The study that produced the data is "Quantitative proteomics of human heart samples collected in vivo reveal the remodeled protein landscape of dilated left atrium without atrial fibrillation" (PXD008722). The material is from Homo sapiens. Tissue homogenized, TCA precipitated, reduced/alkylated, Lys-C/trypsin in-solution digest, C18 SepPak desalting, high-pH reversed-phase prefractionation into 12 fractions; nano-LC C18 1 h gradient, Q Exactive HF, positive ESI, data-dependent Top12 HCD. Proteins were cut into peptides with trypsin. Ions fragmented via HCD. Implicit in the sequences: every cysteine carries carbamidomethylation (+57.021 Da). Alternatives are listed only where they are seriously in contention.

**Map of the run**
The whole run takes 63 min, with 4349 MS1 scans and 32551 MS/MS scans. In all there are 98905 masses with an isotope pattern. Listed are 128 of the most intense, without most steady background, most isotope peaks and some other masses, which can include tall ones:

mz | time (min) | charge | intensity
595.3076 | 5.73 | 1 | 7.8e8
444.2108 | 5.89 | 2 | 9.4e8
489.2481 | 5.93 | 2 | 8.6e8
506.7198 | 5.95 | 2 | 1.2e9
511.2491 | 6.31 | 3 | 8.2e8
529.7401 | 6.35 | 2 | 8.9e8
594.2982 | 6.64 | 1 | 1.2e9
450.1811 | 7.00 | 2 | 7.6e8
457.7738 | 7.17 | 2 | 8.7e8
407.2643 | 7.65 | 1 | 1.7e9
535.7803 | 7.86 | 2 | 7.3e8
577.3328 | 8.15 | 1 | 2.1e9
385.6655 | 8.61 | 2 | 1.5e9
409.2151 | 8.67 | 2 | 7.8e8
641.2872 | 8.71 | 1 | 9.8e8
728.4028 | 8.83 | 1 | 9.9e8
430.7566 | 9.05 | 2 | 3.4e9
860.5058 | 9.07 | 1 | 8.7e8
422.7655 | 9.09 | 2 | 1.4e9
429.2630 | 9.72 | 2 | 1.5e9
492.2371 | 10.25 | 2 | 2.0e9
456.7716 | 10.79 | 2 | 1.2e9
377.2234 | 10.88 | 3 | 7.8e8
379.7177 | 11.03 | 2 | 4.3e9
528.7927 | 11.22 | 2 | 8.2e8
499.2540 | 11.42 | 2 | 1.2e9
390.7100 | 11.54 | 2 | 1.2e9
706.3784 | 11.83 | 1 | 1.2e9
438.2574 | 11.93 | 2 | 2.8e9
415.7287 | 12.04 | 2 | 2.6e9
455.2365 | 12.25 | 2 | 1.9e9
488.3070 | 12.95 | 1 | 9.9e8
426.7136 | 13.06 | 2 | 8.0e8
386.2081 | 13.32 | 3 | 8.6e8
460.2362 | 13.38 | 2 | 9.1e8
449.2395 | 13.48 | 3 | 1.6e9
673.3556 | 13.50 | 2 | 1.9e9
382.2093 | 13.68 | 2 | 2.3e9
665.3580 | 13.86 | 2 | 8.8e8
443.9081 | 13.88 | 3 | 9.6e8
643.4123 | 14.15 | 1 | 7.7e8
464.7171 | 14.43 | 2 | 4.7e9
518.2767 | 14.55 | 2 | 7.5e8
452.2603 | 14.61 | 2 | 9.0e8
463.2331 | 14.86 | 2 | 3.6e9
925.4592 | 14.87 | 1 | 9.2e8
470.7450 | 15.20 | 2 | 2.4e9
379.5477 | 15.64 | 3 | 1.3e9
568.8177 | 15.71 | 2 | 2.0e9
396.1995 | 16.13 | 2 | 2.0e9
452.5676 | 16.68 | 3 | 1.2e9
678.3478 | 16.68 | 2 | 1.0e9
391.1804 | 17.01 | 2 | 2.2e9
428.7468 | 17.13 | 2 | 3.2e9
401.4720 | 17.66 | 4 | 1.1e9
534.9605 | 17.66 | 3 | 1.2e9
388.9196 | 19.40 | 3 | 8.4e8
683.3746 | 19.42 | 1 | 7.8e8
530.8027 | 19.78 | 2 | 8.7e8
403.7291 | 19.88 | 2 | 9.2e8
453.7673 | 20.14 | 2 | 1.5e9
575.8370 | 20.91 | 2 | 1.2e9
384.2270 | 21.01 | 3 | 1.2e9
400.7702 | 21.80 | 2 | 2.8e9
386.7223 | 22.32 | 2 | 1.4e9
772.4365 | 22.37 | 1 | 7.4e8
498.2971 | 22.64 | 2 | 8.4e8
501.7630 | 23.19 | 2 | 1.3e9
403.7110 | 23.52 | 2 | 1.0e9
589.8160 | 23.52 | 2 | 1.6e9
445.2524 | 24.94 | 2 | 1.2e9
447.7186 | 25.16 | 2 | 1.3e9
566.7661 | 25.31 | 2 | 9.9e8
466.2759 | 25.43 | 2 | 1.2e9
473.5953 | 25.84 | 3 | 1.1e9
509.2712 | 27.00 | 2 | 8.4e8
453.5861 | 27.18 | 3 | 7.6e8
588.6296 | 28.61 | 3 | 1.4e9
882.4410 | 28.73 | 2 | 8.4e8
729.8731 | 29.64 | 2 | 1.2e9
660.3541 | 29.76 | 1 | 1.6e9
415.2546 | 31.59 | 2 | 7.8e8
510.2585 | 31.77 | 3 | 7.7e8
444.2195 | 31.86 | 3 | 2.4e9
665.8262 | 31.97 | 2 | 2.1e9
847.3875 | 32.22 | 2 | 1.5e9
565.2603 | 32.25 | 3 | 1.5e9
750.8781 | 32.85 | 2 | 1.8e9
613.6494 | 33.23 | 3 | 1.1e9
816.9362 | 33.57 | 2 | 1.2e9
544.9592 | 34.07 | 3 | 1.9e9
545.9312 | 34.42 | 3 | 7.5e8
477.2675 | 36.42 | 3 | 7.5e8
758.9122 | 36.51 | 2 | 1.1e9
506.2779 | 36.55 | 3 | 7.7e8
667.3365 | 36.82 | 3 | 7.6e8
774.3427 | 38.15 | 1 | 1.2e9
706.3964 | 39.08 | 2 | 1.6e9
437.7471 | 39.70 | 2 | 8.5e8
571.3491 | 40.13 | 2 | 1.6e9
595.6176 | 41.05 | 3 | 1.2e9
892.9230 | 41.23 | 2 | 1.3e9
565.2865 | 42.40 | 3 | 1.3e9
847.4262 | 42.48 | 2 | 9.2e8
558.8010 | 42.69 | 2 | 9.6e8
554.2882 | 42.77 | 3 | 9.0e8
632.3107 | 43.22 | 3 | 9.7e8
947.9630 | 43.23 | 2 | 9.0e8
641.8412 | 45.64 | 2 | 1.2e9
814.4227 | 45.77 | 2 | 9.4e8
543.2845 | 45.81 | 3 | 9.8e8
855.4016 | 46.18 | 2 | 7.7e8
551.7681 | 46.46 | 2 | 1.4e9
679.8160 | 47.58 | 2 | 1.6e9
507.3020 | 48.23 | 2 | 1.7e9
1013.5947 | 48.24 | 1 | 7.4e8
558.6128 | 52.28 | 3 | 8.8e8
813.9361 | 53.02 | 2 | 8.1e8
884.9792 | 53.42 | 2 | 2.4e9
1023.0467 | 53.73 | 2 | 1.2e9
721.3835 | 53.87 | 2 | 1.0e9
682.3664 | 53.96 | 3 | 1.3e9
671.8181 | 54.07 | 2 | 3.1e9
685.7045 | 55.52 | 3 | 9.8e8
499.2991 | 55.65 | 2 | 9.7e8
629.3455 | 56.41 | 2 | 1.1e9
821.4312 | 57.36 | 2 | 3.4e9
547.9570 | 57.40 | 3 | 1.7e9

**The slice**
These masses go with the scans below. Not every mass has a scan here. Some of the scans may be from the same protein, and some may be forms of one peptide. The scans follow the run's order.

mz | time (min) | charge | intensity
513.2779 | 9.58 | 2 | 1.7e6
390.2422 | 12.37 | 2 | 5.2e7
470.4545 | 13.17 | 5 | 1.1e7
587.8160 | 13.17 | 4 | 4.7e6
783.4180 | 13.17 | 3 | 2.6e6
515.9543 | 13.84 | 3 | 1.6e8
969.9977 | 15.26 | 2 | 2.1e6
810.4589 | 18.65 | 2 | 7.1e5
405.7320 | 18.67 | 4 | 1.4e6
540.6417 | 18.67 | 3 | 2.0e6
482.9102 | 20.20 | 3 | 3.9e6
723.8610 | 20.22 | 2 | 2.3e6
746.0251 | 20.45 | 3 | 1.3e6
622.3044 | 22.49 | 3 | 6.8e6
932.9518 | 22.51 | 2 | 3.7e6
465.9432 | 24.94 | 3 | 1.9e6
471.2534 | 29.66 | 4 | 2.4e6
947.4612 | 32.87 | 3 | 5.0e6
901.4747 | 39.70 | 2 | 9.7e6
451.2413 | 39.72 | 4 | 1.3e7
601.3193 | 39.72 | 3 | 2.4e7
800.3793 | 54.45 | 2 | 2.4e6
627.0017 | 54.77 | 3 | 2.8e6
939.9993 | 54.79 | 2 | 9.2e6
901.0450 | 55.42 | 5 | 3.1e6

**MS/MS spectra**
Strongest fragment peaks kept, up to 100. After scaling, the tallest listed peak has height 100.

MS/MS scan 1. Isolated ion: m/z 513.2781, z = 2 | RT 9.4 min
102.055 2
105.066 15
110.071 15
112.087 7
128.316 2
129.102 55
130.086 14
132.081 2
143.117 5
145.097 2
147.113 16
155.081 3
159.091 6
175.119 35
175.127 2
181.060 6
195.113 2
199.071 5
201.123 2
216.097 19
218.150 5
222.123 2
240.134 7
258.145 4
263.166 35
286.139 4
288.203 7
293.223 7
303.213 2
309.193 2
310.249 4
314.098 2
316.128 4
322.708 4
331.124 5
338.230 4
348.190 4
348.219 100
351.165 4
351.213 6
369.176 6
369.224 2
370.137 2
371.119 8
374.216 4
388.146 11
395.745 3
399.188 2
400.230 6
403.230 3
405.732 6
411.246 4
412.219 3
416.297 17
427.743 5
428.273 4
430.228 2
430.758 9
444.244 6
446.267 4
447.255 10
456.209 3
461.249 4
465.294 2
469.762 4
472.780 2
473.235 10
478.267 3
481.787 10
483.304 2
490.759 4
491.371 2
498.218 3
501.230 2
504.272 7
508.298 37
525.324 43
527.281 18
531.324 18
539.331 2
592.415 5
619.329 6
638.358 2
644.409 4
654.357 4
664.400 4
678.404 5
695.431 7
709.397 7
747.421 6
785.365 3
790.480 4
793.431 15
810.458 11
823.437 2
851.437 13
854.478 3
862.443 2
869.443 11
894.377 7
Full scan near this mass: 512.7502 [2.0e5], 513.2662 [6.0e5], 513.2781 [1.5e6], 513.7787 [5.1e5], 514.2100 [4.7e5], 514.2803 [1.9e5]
Possible peptides: {"SQDGLPPRR": "confident"}
Source protein: Acyl-coenzyme A thioesterase 9, mitochondrial (ACOT9, Q9Y305)
Annotation:
175.119 y1
428.273 y3
525.324 y4
263.166 y4^2
695.431 y6
348.219 y6^2
810.458 y7
405.732 y7^2
469.762 y8^2
216.097 b2
331.124 b3
388.146 b4
501.230 b5
851.437 b8
411.246 y3-NH3
508.298 y4-NH3
678.404 y6-NH3
793.431 y7-NH3
461.249 y8-NH3^2
199.071 b2-NH3
314.098 b3-NH3
370.137 b4-H2O
371.119 b4-NH3
473.235 a5
823.437 a8
504.272 parent-H2O^2
195.113 internal PP
286.139 internal DGL
351.213 internal PPR
112.087 R-NH3 immonium

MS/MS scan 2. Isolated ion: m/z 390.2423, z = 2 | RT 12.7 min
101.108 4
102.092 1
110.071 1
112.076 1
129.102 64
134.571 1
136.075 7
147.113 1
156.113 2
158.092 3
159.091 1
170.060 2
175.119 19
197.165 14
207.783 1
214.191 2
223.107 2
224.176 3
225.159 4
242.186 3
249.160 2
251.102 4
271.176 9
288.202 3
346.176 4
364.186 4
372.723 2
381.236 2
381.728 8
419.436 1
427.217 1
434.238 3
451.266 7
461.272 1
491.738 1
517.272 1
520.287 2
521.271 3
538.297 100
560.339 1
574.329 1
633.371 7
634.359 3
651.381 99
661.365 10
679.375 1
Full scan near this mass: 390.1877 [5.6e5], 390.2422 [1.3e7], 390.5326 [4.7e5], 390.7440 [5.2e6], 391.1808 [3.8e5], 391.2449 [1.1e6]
Possible peptides: no peptide assigned

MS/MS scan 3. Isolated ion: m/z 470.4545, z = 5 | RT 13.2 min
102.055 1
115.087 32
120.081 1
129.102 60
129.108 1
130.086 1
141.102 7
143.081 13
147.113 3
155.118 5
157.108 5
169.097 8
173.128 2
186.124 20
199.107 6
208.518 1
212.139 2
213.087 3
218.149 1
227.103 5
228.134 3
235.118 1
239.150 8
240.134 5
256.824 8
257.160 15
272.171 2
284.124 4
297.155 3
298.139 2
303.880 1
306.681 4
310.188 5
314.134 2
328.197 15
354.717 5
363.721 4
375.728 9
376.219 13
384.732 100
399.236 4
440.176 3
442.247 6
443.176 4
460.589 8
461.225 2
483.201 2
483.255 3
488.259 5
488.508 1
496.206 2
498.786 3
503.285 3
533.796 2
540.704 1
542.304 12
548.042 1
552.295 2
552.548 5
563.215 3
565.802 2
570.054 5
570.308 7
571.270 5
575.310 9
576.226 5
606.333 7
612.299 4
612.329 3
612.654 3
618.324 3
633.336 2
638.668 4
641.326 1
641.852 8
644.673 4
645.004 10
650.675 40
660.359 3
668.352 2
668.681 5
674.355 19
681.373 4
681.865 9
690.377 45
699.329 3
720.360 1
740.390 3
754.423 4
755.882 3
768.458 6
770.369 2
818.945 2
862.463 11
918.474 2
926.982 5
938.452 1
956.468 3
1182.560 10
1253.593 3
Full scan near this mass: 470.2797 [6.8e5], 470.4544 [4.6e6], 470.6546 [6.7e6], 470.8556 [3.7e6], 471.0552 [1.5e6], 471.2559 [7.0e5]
Possible peptides: {"AAGKAPESEKPAQSLDPSRRPR": "confident"}
Source protein: Protein phosphatase 1 regulatory subunit 12C (PPP1R12C, Q9BZL4)
Annotation:
272.171 y2
768.458 y6
384.732 y6^2
256.824 y6^3
442.247 y7^2
498.786 y8^2
542.304 y9^2
606.333 y10^2
641.852 y11^2
690.377 y12^2
460.589 y12^3
754.423 y13^2
503.285 y13^3
818.945 y14^2
862.463 y15^2
575.310 y15^3
926.982 y16^2
618.324 y16^3
650.675 y17^3
674.355 y18^3
143.081 b2
328.197 b4
399.236 b5
157.108 y1-H2O
375.728 y6-H2O^2
376.219 y6-NH3^2
681.373 y12-H2O^2
681.865 y12-NH3^2
918.474 y16-NH3^2
310.188 b4-H2O
240.134 b6-NH3^2
115.087 a2
141.102 internal AP-CO
169.097 internal AP
186.124 internal GK
199.107 internal PE-CO
213.087 internal DP
227.103 internal PE
257.160 internal AGK
297.155 internal PAQ
298.139 internal APE
314.134 internal PES
443.176 internal PESE
571.270 internal PESEK
612.299 internal PAQSLD
102.055 E immonium

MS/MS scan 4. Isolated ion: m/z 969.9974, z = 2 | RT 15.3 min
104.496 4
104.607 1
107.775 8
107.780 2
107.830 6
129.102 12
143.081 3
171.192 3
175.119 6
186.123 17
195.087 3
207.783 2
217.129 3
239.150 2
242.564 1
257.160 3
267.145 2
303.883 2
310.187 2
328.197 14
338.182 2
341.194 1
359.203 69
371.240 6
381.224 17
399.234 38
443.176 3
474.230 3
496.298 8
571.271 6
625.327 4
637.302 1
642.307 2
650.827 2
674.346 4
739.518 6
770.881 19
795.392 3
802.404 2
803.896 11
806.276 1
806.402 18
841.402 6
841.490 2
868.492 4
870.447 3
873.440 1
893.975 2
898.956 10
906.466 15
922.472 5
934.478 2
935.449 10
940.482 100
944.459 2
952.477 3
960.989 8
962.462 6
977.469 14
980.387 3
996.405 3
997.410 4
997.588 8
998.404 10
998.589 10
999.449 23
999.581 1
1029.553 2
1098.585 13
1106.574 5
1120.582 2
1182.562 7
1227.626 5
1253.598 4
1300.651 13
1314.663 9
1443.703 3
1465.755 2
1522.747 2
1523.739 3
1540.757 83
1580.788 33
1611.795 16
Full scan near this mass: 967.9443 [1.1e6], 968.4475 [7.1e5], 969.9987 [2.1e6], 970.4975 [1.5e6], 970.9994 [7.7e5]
Relative to scan 3, the neutral mass is about 409.26 Da lighter. The peaks in common include that scan's b2, b4 and b5. Shifted by that mass: scan 3's y6 to 359.203 (y3 here).
Possible peptides: {"AAGKAPESEKPAQSLDPSR": "confident"}
Source protein: Protein phosphatase 1 regulatory subunit 12C (PPP1R12C, Q9BZL4)
Annotation:
175.119 y1
359.203 y3
474.230 y4
674.346 y6
802.404 y7
873.440 y8
1098.585 y10
1227.626 y11
1314.663 y12
1443.703 y13
1540.757 y14
770.881 y14^2
1611.795 y15
806.402 y15^2
870.447 y16^2
898.956 y17^2
934.478 y18^2
143.081 b2
328.197 b4
399.234 b5
625.327 b7
841.402 b9
1465.755 b15
1580.788 b16
341.194 y3-H2O
1522.747 y14-H2O
1523.739 y14-NH3
310.187 b4-H2O
381.224 b5-H2O
952.477 b10-NH3
371.240 a5
960.989 parent-H2O^2
186.123 internal GK
257.160 internal AGK
443.176 internal PESE
571.271 internal PESEK

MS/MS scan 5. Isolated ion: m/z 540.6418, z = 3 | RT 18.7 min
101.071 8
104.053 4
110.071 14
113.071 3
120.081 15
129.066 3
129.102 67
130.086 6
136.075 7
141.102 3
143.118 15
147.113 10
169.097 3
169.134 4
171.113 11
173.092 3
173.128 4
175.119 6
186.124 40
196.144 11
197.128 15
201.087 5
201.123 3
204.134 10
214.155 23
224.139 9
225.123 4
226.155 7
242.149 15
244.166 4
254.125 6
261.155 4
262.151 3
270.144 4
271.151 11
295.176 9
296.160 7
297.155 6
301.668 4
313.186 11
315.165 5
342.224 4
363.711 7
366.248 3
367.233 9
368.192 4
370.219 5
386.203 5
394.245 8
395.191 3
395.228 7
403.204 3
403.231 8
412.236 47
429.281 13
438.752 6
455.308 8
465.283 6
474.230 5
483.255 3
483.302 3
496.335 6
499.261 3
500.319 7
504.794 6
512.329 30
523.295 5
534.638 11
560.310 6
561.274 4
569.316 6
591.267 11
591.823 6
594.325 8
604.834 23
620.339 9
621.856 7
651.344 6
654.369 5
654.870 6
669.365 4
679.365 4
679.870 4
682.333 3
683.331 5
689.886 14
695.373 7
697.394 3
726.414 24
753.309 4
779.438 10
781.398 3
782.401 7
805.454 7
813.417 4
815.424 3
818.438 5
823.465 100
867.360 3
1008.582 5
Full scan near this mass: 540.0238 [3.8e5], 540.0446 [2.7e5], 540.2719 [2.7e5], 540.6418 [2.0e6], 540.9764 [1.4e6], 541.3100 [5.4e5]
Possible peptides: {"QLAVAEGKPPEAPKGK": "confident"}
Source protein: Methionine--tRNA ligase, cytoplasmic (MARS1, P56192)
Annotation:
147.113 y1
204.134 y2
429.281 y4
500.319 y5
726.414 y7
363.711 y7^2
823.465 y8
412.236 y8^2
1008.582 y10
504.794 y10^2
569.316 y11^2
604.834 y12^2
654.369 y13^2
689.886 y14^2
242.149 b2
313.186 b3
129.102 y1-H2O
130.086 y1-NH3
186.124 y2-H2O
805.454 y8-H2O
403.231 y8-H2O^2
560.310 y11-H2O^2
224.139 b2-H2O
225.123 b2-NH3
295.176 b3-H2O
296.160 b3-NH3
394.245 b4-H2O
395.228 b4-NH3
465.283 b5-H2O
594.325 b6-H2O
651.344 b7-H2O
779.438 b8-H2O
438.752 b9-H2O^2
101.071 a1
214.155 a2
534.638 parent-H2O^3
141.102 internal AP-CO
143.118 internal AV-CO
169.097 internal AP
171.113 internal AV
173.092 internal AE-CO
201.087 internal AE
226.155 internal KP
297.155 internal EGK-H2O
315.165 internal EGK
386.203 internal AEGK
395.191 internal PPEA
620.339 internal PPEAPK
654.870 y13^2 13C

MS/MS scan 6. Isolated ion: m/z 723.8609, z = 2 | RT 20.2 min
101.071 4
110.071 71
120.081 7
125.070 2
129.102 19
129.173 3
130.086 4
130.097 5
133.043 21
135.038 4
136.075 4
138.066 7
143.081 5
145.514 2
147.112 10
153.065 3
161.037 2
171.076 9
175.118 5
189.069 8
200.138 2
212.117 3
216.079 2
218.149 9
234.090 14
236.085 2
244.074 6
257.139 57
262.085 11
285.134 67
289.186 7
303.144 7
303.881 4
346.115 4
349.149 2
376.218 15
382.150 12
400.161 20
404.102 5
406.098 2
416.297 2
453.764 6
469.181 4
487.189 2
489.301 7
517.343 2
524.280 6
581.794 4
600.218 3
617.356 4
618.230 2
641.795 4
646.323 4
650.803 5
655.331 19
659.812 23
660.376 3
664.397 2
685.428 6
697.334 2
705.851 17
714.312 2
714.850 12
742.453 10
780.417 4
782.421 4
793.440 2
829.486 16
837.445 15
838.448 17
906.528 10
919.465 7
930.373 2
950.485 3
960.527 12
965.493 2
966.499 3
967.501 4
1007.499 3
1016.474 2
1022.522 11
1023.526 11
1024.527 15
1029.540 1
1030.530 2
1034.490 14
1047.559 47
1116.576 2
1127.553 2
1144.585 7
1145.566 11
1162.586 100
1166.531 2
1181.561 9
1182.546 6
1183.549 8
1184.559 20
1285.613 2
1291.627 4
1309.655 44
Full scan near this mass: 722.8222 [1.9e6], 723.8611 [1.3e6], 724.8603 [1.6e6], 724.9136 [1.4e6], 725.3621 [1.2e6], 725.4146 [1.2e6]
Possible peptides: {"HFN(deam)SMSGPATLRK": "confident"}
Source protein: Acyl-coenzyme A thioesterase 9, mitochondrial (ACOT9, Q9Y305)
Annotation:
147.112 y1
416.297 y3
517.343 y4
685.428 y6
742.453 y7
829.486 y8
960.527 y9
1047.559 y10
524.280 y10^2
1162.586 y11
581.794 y11^2
1309.655 y12
655.331 y12^2
285.134 b2
400.161 b3
487.189 b4
618.230 b5
930.373 b9
650.803 b12^2
129.102 y1-H2O
130.086 y1-NH3
1029.540 y10-H2O
1030.530 y10-NH3
1144.585 y11-H2O
1145.566 y11-NH3
1291.627 y12-H2O
646.323 y12-H2O^2
382.150 b3-H2O
469.181 b4-H2O
600.218 b5-H2O
641.795 b12-H2O^2
257.139 a2
714.850 parent-H2O^2
110.071 H immonium
120.081 F immonium

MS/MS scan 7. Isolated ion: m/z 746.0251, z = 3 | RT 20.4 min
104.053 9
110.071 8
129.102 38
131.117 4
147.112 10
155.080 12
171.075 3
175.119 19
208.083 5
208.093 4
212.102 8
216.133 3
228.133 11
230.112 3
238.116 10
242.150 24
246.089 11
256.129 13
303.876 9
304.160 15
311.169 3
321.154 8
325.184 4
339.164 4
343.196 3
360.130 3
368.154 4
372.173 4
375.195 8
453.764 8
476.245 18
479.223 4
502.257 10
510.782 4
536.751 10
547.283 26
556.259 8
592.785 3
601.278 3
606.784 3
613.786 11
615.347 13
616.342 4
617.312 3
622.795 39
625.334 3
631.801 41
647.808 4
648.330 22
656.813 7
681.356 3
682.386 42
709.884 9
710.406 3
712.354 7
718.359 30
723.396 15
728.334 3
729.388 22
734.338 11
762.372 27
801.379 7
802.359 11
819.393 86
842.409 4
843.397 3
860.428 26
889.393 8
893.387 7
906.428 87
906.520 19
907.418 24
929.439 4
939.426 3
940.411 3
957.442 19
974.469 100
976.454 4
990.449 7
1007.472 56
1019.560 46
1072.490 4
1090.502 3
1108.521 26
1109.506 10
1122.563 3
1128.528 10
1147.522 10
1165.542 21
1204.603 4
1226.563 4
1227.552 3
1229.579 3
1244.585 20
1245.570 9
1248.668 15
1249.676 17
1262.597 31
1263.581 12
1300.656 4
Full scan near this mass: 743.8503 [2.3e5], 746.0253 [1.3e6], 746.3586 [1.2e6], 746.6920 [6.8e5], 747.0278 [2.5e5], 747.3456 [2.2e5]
Possible peptides: {"KSTGQLNMNPGTTSGNTATAER": "confident"}
Source protein: Protein furry homolog (FRY, Q5TBA9)
Annotation:
175.119 y1
304.160 y2
375.195 y3
476.245 y4
547.283 y5
648.330 y6
762.372 y7
819.393 y8
906.428 y9
1007.472 y10
1108.521 y11
1165.542 y12
1262.597 y13
631.801 y13^2
216.133 b2
502.257 b5
615.347 b6
729.388 b7
860.428 b8
974.469 b9
1229.579 b12
230.112 y4-NH3^2
801.379 y8-H2O
802.359 y8-NH3
889.393 y9-NH3
990.449 y10-NH3
1090.502 y11-H2O
1147.522 y12-H2O
1244.585 y13-H2O
1245.570 y13-NH3
622.795 y13-H2O^2
712.354 b7-NH3
842.409 b8-H2O
843.397 b8-NH3
957.442 b9-NH3
479.223 b9-NH3^2
556.259 b11-NH3^2
606.784 b12-NH3^2
656.813 b13-H2O^2
155.080 internal PG
212.102 internal NP
228.133 internal LN
238.116 internal PGT-H2O
242.150 internal QL
246.089 internal NM
256.129 internal PGT
360.130 internal NMN
104.053 M immonium

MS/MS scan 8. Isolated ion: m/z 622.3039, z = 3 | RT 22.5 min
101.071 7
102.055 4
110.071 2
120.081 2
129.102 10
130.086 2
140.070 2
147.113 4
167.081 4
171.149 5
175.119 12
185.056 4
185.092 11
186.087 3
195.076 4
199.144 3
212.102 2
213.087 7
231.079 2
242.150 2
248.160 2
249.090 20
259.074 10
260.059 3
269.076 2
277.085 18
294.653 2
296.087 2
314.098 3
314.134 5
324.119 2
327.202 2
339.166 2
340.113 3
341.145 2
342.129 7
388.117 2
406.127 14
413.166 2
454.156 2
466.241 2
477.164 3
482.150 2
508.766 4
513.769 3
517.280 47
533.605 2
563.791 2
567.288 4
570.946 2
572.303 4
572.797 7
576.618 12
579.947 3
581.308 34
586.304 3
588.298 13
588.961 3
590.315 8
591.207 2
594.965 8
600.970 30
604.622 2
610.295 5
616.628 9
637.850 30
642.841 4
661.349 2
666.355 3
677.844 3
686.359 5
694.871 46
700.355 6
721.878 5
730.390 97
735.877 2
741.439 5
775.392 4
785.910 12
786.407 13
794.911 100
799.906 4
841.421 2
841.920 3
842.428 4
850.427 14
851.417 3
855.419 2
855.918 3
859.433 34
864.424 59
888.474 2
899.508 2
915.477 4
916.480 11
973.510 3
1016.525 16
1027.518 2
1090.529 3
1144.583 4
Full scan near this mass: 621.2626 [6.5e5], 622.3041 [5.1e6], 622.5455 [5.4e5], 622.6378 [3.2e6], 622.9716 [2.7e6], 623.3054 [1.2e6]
Possible peptides: {"M(ox)EEANIQPNRVTYQR": "confident"}
Source protein: Leucine-rich PPR motif-containing protein, mitochondrial (LRPPRC, P42704)
Annotation:
175.119 y1
466.241 y3
567.288 y4
666.355 y5
517.280 y8^2
581.308 y9^2
637.850 y10^2
694.871 y11^2
730.390 y12^2
794.911 y13^2
859.433 y14^2
277.085 b2
406.127 b3
477.164 b4
591.207 b5
1016.525 y8-NH3
508.766 y8-NH3^2
1144.583 y9-NH3
572.303 y9-H2O^2
572.797 y9-NH3^2
686.359 y11-NH3^2
721.878 y12-NH3^2
785.910 y13-H2O^2
850.427 y14-H2O^2
213.087 b2-CH4SO
259.074 b2-H2O
342.129 b3-CH4SO
388.117 b3-H2O
413.166 b4-CH4SO
249.090 a2
600.970 parent-CH4SO^3
616.628 parent-NH3^3
186.087 internal AN
212.102 internal PN
242.150 internal IQ
101.071 Q immonium
102.055 E immonium
786.407 y13-H2O^2 13C

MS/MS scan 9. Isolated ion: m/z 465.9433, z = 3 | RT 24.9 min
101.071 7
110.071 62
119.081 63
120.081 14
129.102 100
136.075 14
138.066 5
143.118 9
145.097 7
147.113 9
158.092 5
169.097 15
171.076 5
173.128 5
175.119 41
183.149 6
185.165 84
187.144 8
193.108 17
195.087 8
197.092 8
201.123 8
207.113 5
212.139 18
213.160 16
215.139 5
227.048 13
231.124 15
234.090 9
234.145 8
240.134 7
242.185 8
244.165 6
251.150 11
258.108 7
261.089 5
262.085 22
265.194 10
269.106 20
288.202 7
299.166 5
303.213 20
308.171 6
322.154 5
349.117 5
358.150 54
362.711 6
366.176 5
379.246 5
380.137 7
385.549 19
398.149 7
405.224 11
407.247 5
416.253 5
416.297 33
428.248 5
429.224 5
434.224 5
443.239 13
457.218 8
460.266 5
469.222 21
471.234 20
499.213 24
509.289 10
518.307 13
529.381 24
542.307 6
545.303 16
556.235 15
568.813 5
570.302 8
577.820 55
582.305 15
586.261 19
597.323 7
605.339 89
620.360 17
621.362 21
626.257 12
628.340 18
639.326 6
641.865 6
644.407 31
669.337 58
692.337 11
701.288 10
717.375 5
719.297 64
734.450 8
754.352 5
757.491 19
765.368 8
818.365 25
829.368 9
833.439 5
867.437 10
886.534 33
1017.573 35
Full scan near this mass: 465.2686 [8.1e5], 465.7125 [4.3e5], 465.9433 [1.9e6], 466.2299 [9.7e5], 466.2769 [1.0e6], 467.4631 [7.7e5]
Possible peptides: {"IKHMEIDIIKR": "confident"}
Source protein: Vacuolar protein sorting-associated protein 26B (VPS26B, Q4G0F5)
Annotation:
175.119 y1
303.213 y2
416.297 y3
529.381 y4
265.194 y4^2
644.407 y5
757.491 y6
886.534 y7
1017.573 y8
509.289 y8^2
577.820 y9^2
385.549 y9^3
641.865 y10^2
428.248 y10^3
242.185 b2
379.246 b3
639.326 b5
867.437 b7
434.224 b7^2
158.092 y1-NH3
568.813 y9-H2O^2
460.266 parent-NH3^3
380.137 internal HME-H2O
398.149 internal HME
110.071 H immonium

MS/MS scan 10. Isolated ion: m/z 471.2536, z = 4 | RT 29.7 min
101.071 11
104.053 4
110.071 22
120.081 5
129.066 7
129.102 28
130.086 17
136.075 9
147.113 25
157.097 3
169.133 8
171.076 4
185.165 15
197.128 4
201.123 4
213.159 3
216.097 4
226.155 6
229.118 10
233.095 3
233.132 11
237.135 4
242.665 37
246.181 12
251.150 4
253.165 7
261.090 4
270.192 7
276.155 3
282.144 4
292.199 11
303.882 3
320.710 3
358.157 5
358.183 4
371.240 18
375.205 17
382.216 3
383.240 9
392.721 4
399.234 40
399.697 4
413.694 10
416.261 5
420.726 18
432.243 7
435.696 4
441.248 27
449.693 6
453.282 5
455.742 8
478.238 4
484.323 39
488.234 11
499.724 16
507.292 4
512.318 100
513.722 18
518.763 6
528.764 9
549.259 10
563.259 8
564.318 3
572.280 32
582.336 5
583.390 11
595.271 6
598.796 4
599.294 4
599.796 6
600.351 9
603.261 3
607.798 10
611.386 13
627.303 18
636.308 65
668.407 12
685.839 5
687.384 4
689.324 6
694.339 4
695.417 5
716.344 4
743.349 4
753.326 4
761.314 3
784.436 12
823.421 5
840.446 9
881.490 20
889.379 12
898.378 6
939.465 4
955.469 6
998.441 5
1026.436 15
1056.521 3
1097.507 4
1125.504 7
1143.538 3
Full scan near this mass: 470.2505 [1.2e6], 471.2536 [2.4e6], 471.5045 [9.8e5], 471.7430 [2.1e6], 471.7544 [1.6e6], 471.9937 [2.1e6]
Possible peptides: {"LREIVGASTN(deam)WRDHVK": "confident"}
Source protein: Acyl-coenzyme A thioesterase 9, mitochondrial (ACOT9, Q9Y305)
Annotation:
147.113 y1
246.181 y2
383.240 y3
840.446 y6
420.726 y6^2
955.469 y7
478.238 y7^2
1056.521 y8
528.764 y8^2
572.280 y9^2
607.798 y10^2
636.308 y11^2
685.839 y12^2
270.192 b2
399.234 b3
512.318 b4
611.386 b5
668.407 b6
129.102 y1-H2O
130.086 y1-NH3
823.421 y6-NH3
598.796 y10-H2O^2
627.303 y11-H2O^2
253.165 b2-NH3
371.240 a3
484.323 a4
583.390 a5
101.071 internal GA-CO
129.066 internal GA
157.097 internal VG
185.165 internal IV-CO
213.159 internal IV
216.097 internal GAS
237.135 internal HV
595.271 internal WRDH
110.071 H immonium
599.294 y10-H2O^2 13C
599.796 y10-H2O^2 13C2

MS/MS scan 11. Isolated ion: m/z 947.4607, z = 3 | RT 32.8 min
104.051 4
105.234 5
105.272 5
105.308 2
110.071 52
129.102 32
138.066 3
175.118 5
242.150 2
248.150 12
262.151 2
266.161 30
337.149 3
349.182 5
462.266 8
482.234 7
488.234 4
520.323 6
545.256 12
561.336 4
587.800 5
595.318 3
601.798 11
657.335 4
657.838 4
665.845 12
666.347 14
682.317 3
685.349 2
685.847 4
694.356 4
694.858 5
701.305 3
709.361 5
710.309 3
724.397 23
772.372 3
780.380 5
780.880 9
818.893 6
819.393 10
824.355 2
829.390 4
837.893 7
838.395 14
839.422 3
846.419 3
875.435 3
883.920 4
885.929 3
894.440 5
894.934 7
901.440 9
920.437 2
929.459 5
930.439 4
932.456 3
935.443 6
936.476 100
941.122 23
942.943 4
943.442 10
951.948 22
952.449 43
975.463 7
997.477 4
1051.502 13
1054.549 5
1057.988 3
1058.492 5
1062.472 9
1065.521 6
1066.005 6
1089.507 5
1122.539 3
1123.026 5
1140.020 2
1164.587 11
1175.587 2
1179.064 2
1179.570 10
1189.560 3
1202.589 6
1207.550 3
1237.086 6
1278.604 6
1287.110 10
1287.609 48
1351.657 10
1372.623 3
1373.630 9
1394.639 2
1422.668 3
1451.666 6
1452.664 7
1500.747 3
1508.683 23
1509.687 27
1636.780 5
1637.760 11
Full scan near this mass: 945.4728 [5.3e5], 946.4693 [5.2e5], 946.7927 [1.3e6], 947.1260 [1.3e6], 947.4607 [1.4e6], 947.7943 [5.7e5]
Possible peptides: unknown

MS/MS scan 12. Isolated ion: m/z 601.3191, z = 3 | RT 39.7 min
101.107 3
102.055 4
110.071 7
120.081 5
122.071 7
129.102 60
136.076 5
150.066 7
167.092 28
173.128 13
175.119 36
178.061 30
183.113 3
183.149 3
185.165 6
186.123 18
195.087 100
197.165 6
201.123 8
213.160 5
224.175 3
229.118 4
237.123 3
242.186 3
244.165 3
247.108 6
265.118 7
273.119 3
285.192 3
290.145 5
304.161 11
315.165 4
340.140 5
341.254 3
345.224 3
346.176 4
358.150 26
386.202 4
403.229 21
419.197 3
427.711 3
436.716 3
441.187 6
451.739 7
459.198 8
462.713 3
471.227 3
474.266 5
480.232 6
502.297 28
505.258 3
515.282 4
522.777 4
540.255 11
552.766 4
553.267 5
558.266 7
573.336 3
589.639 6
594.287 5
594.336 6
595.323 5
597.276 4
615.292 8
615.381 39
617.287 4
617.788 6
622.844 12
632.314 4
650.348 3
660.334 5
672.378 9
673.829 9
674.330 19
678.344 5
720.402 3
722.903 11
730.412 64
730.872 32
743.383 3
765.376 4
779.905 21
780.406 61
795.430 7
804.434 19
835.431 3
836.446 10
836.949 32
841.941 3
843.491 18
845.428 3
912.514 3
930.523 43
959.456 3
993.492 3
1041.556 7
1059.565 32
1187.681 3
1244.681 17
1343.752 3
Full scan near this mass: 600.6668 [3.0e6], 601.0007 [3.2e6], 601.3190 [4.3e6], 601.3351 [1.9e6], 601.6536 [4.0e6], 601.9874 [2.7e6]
Possible peptides: {"GHYTVGKESIDLVLDR": "confident"}
Source protein: Tubulin alpha-8 chain (TUBA8, Q9NY65)
Annotation:
175.119 y1
290.145 y2
403.229 y3
502.297 y4
615.381 y5
730.412 y6
843.491 y7
930.523 y8
1059.565 y9
594.336 y10^2
1244.681 y11
622.844 y11^2
1343.752 y12
672.378 y12^2
722.903 y13^2
804.434 y14^2
195.087 b2
358.150 b3
459.198 b4
558.266 b5
615.292 b6
743.383 b7
436.716 b8^2
959.456 b9
480.232 b9^2
594.287 b11^2
273.119 y2-NH3
386.202 y3-NH3
912.514 y8-H2O
1041.556 y9-H2O
795.430 y14-H2O^2
340.140 b3-H2O
441.187 b4-H2O
540.255 b5-H2O
597.276 b6-H2O
427.711 b8-H2O^2
471.227 b9-H2O^2
167.092 a2
173.128 internal TV-CO
183.113 internal TV-H2O
185.165 internal LV-CO
186.123 internal GK
201.123 internal TV
213.160 internal LV
229.118 internal ID
237.123 internal YT-CO
247.108 internal YT-H2O
265.118 internal YT
285.192 internal VGK
315.165 internal GKE
101.107 K immonium
102.055 E immonium
110.071 H immonium
136.076 Y immonium

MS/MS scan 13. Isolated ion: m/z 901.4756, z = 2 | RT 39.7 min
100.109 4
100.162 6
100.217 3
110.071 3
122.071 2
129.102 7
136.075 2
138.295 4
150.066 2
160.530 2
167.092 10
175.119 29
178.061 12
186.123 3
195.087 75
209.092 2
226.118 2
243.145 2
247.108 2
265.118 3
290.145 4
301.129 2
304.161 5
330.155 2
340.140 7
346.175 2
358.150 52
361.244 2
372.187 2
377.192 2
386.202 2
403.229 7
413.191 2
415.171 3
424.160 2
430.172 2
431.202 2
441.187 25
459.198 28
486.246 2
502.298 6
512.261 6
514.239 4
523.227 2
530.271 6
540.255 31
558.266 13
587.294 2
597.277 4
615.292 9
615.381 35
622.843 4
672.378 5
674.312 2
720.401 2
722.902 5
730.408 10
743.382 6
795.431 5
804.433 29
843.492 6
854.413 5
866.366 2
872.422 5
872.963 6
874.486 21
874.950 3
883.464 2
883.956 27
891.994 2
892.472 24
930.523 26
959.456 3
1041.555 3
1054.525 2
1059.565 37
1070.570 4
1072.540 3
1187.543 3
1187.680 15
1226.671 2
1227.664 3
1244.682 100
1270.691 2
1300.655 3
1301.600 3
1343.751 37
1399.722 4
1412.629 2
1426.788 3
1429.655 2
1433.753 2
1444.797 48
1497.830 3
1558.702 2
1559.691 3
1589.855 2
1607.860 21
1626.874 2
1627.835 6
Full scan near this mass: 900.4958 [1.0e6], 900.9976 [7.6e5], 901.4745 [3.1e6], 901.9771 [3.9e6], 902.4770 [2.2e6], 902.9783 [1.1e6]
Same neutral mass as scan 12, at another charge and at about the same time. Recurring here: that scan's y8, y9, y11, y11^2, y12, y12^2, y13^2 and y14^2.
Possible peptides: {"GHYTVGKESIDLVLDR": "confident"}
Source protein: Tubulin alpha-8 chain (TUBA8, Q9NY65)
Annotation:
175.119 y1
290.145 y2
403.229 y3
502.298 y4
615.381 y5
730.408 y6
843.492 y7
930.523 y8
1059.565 y9
1244.682 y11
622.843 y11^2
1343.751 y12
672.378 y12^2
1444.797 y13
722.902 y13^2
1607.860 y14
804.433 y14^2
872.963 y15^2
195.087 b2
358.150 b3
459.198 b4
558.266 b5
615.292 b6
743.382 b7
872.422 b8
959.456 b9
1072.540 b10
1300.655 b12
1399.722 b13
1627.835 b15
386.202 y3-NH3
1041.555 y9-H2O
1226.671 y11-H2O
1227.664 y11-NH3
1426.788 y13-H2O
1589.855 y14-H2O
795.431 y14-H2O^2
340.140 b3-H2O
441.187 b4-H2O
540.255 b5-H2O
597.277 b6-H2O
854.413 b8-H2O
1054.525 b10-H2O
167.092 a2
330.155 a3
431.202 a4
530.271 a5
587.294 a6
892.472 parent-H2O^2
186.123 internal GK
247.108 internal YT-H2O
265.118 internal YT
301.129 internal HY
110.071 H immonium
136.075 Y immonium

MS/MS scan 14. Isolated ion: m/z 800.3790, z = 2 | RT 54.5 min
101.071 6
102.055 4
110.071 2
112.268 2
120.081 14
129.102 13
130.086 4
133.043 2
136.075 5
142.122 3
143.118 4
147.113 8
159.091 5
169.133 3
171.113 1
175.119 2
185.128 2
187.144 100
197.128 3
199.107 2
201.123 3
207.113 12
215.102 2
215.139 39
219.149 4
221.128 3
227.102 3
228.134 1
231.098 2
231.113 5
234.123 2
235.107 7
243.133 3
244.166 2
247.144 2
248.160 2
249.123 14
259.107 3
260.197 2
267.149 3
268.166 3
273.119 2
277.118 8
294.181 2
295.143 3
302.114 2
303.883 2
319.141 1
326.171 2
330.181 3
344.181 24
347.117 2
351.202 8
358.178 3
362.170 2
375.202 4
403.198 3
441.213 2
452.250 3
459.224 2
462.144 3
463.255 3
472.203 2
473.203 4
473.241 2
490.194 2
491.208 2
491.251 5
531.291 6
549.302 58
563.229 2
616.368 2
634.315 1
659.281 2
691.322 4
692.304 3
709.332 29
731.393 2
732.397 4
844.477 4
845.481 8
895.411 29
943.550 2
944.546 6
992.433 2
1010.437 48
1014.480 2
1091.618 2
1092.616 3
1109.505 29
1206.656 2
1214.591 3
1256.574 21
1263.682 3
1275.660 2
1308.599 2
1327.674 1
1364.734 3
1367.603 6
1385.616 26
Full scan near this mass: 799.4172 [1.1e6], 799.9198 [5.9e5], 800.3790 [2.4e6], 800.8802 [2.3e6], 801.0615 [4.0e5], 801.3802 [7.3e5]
Possible peptides: {"TIQ(deam)FVDWCPTGFK": "confident"}
Source protein: Tubulin alpha-8 chain (TUBA8, Q9NY65) (or a close relative)
Annotation:
147.113 y1
294.181 y2
351.202 y3
452.250 y4
549.302 y5
709.332 y6
895.411 y7
1010.437 y8
1109.505 y9
1256.574 y10
1385.616 y11
215.139 b2
344.181 b3
491.251 b4
129.102 y1-H2O
130.086 y1-NH3
531.291 y5-H2O
691.322 y6-H2O
692.304 y6-NH3
992.433 y8-H2O
1367.603 y11-H2O
197.128 b2-H2O
326.171 b3-H2O
473.241 b4-H2O
187.144 a2
463.255 a4
171.113 internal PT-CO
199.107 internal PT
215.102 internal VD
219.149 internal FV-CO
243.133 internal IQ(deam)
247.144 internal FV
249.123 internal Q(deam)F-CO
277.118 internal Q(deam)F
302.114 internal DW
347.117 internal WC
362.170 internal FVD
403.198 internal PTGF
462.144 internal DWC
120.081 F immonium
133.043 C(cam) immonium
159.091 W immonium

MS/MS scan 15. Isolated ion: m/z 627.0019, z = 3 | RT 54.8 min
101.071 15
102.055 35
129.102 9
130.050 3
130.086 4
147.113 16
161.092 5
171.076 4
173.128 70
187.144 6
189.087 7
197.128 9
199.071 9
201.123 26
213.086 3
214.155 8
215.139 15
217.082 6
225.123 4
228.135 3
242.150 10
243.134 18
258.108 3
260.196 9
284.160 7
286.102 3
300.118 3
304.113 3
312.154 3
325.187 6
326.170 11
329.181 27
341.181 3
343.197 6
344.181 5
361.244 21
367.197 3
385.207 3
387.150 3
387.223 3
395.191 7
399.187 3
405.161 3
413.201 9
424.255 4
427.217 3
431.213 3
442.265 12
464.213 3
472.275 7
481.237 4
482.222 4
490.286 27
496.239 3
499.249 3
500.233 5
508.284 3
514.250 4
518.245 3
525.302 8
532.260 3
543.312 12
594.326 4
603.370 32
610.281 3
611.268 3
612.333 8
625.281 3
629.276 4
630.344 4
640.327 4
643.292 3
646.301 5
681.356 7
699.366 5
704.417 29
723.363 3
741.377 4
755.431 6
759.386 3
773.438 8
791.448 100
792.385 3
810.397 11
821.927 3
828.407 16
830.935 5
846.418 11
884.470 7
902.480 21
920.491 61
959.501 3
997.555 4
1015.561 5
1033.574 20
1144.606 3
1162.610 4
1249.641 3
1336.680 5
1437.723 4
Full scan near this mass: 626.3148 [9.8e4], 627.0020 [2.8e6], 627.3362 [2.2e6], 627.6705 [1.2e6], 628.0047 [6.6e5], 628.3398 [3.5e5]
Possible peptides: {"TVQLTSSELESTLETLK": "confident"}
Source protein: Leucine-rich PPR motif-containing protein, mitochondrial (LRPPRC, P42704)
Annotation:
147.113 y1
260.196 y2
361.244 y3
490.286 y4
603.370 y5
704.417 y6
791.448 y7
920.491 y8
1033.574 y9
1162.610 y10
1249.641 y11
1336.680 y12
1437.723 y13
201.123 b2
329.181 b3
442.265 b4
543.312 b5
630.344 b6
846.418 b8
959.501 b9
129.102 y1-H2O
130.086 y1-NH3
472.275 y4-H2O
773.438 y7-H2O
387.223 y7-H2O^2
902.480 y8-H2O
1015.561 y9-H2O
508.284 y9-H2O^2
1144.606 y10-H2O
830.935 y15-H2O^2
312.154 b3-NH3
424.255 b4-H2O
525.302 b5-H2O
612.333 b6-H2O
699.366 b7-H2O
828.407 b8-H2O
173.128 a2
161.092 internal TS-CO
171.076 internal TS-H2O
187.144 internal LT-CO
189.087 internal TS
197.128 internal LT-H2O
199.071 internal SE-H2O
214.155 internal QL-CO
215.139 internal LT
217.082 internal SE
225.123 internal EL-H2O
228.135 internal VQ
242.150 internal QL
243.134 internal EL
286.102 internal SSE-H2O
304.113 internal SSE
325.187 internal QLT-H2O
326.170 internal TLE-H2O
343.197 internal QLT
344.181 internal TLE
405.161 internal TSSE
431.213 internal LEST
101.071 Q immonium
102.055 E immonium

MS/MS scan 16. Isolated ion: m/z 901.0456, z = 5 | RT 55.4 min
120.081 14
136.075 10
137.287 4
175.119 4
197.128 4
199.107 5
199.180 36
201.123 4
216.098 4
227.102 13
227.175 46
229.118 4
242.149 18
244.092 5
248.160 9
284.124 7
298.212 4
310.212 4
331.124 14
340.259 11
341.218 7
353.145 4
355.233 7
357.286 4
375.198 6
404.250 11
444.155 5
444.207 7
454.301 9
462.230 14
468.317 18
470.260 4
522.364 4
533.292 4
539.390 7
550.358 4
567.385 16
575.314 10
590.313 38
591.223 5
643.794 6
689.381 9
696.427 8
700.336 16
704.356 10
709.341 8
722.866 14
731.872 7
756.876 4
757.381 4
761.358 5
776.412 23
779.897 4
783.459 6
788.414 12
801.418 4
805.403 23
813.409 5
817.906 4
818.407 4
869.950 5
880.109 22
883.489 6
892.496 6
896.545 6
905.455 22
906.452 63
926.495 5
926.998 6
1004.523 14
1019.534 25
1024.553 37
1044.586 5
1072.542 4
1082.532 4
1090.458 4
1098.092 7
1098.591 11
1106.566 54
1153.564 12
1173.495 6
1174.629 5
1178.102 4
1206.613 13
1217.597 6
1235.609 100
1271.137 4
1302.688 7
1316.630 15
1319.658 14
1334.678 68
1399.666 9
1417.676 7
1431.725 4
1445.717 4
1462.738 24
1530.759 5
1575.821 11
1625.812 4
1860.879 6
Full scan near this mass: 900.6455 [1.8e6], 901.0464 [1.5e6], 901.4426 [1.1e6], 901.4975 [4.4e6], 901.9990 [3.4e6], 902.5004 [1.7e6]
Possible peptides: no reliable match
A peptide near this m/z would explain some peaks: LLLQVESLTTELSAER (2+, m/z 901.50): y1 175.119, b2 227.175, b3 340.259, y3 375.198, y4 462.230, b4 468.317, b5 567.385, y5 575.314, b6 696.427, y6 704.356, b7 783.459, y7 805.403, b8 896.545, y8 906.452, y9 1019.534, y10 1106.566, y11 1235.609, y12 1334.678, y13 1462.738, y14 1575.821

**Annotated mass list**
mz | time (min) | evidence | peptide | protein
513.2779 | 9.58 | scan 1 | SQDGLPPRR | ACOT9
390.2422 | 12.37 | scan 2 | unknown | -
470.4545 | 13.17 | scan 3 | AAGKAPESEKPAQSLDPSRRPR | PPP1R12C
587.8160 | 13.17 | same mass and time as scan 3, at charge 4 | AAGKAPESEKPAQSLDPSRRPR | PPP1R12C
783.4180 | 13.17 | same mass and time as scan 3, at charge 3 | AAGKAPESEKPAQSLDPSRRPR | PPP1R12C
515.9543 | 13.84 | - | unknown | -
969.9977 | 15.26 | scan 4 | AAGKAPESEKPAQSLDPSR | PPP1R12C
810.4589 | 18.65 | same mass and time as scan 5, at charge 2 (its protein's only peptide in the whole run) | QLAVAEGKPPEAPKGK | MARS1 (rests on one peptide)
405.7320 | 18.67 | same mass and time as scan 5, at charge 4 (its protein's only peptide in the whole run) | QLAVAEGKPPEAPKGK | MARS1 (rests on one peptide)
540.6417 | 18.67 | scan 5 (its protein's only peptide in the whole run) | QLAVAEGKPPEAPKGK | MARS1 (rests on one peptide)
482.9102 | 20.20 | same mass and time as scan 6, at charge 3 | HFN(deam)SMSGPATLRK | ACOT9
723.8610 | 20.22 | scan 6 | HFN(deam)SMSGPATLRK | ACOT9
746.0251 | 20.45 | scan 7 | KSTGQLNMNPGTTSGNTATAER | FRY
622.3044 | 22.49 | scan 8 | M(ox)EEANIQPNRVTYQR | LRPPRC
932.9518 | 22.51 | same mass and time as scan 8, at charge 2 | M(ox)EEANIQPNRVTYQR | LRPPRC
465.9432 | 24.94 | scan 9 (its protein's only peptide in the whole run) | IKHMEIDIIKR | VPS26B (rests on one peptide)
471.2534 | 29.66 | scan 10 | LREIVGASTN(deam)WRDHVK | ACOT9
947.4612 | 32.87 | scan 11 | unknown | -
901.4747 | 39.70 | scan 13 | GHYTVGKESIDLVLDR | TUBA8
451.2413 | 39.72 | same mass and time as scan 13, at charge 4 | GHYTVGKESIDLVLDR | TUBA8
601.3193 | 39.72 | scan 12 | GHYTVGKESIDLVLDR | TUBA8
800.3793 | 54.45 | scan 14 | TIQ(deam)FVDWCPTGFK | TUBA8 (or a close relative)
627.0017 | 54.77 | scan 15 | TVQLTSSELESTLETLK | LRPPRC
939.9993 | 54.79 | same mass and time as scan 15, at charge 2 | TVQLTSSELESTLETLK | LRPPRC
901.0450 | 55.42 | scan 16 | unknown | -

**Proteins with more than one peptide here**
- Scans 1, 6 and 10: 3 peptides of Acyl-coenzyme A thioesterase 9, mitochondrial (ACOT9, Q9Y305). These scans cover residues 44-59, 74-82 and 421-433 of its 439 residues.
- Scans 3 and 4: 2 peptides of Protein phosphatase 1 regulatory subunit 12C (PPP1R12C, Q9BZL4). These scans cover residues 574-595 of its 782 residues.
- Scans 8 and 15: 2 peptides of Leucine-rich PPR motif-containing protein, mitochondrial (LRPPRC, P42704). These scans cover residues 188-202 and 656-672 of its 1394 residues.
- Scans 12, 13 and 14: 2 peptides of Tubulin alpha-8 chain (TUBA8, Q9NY65). These scans cover residues 106-121 and 340-352 of its 449 residues. 1 of the peptides could also come from a close relative.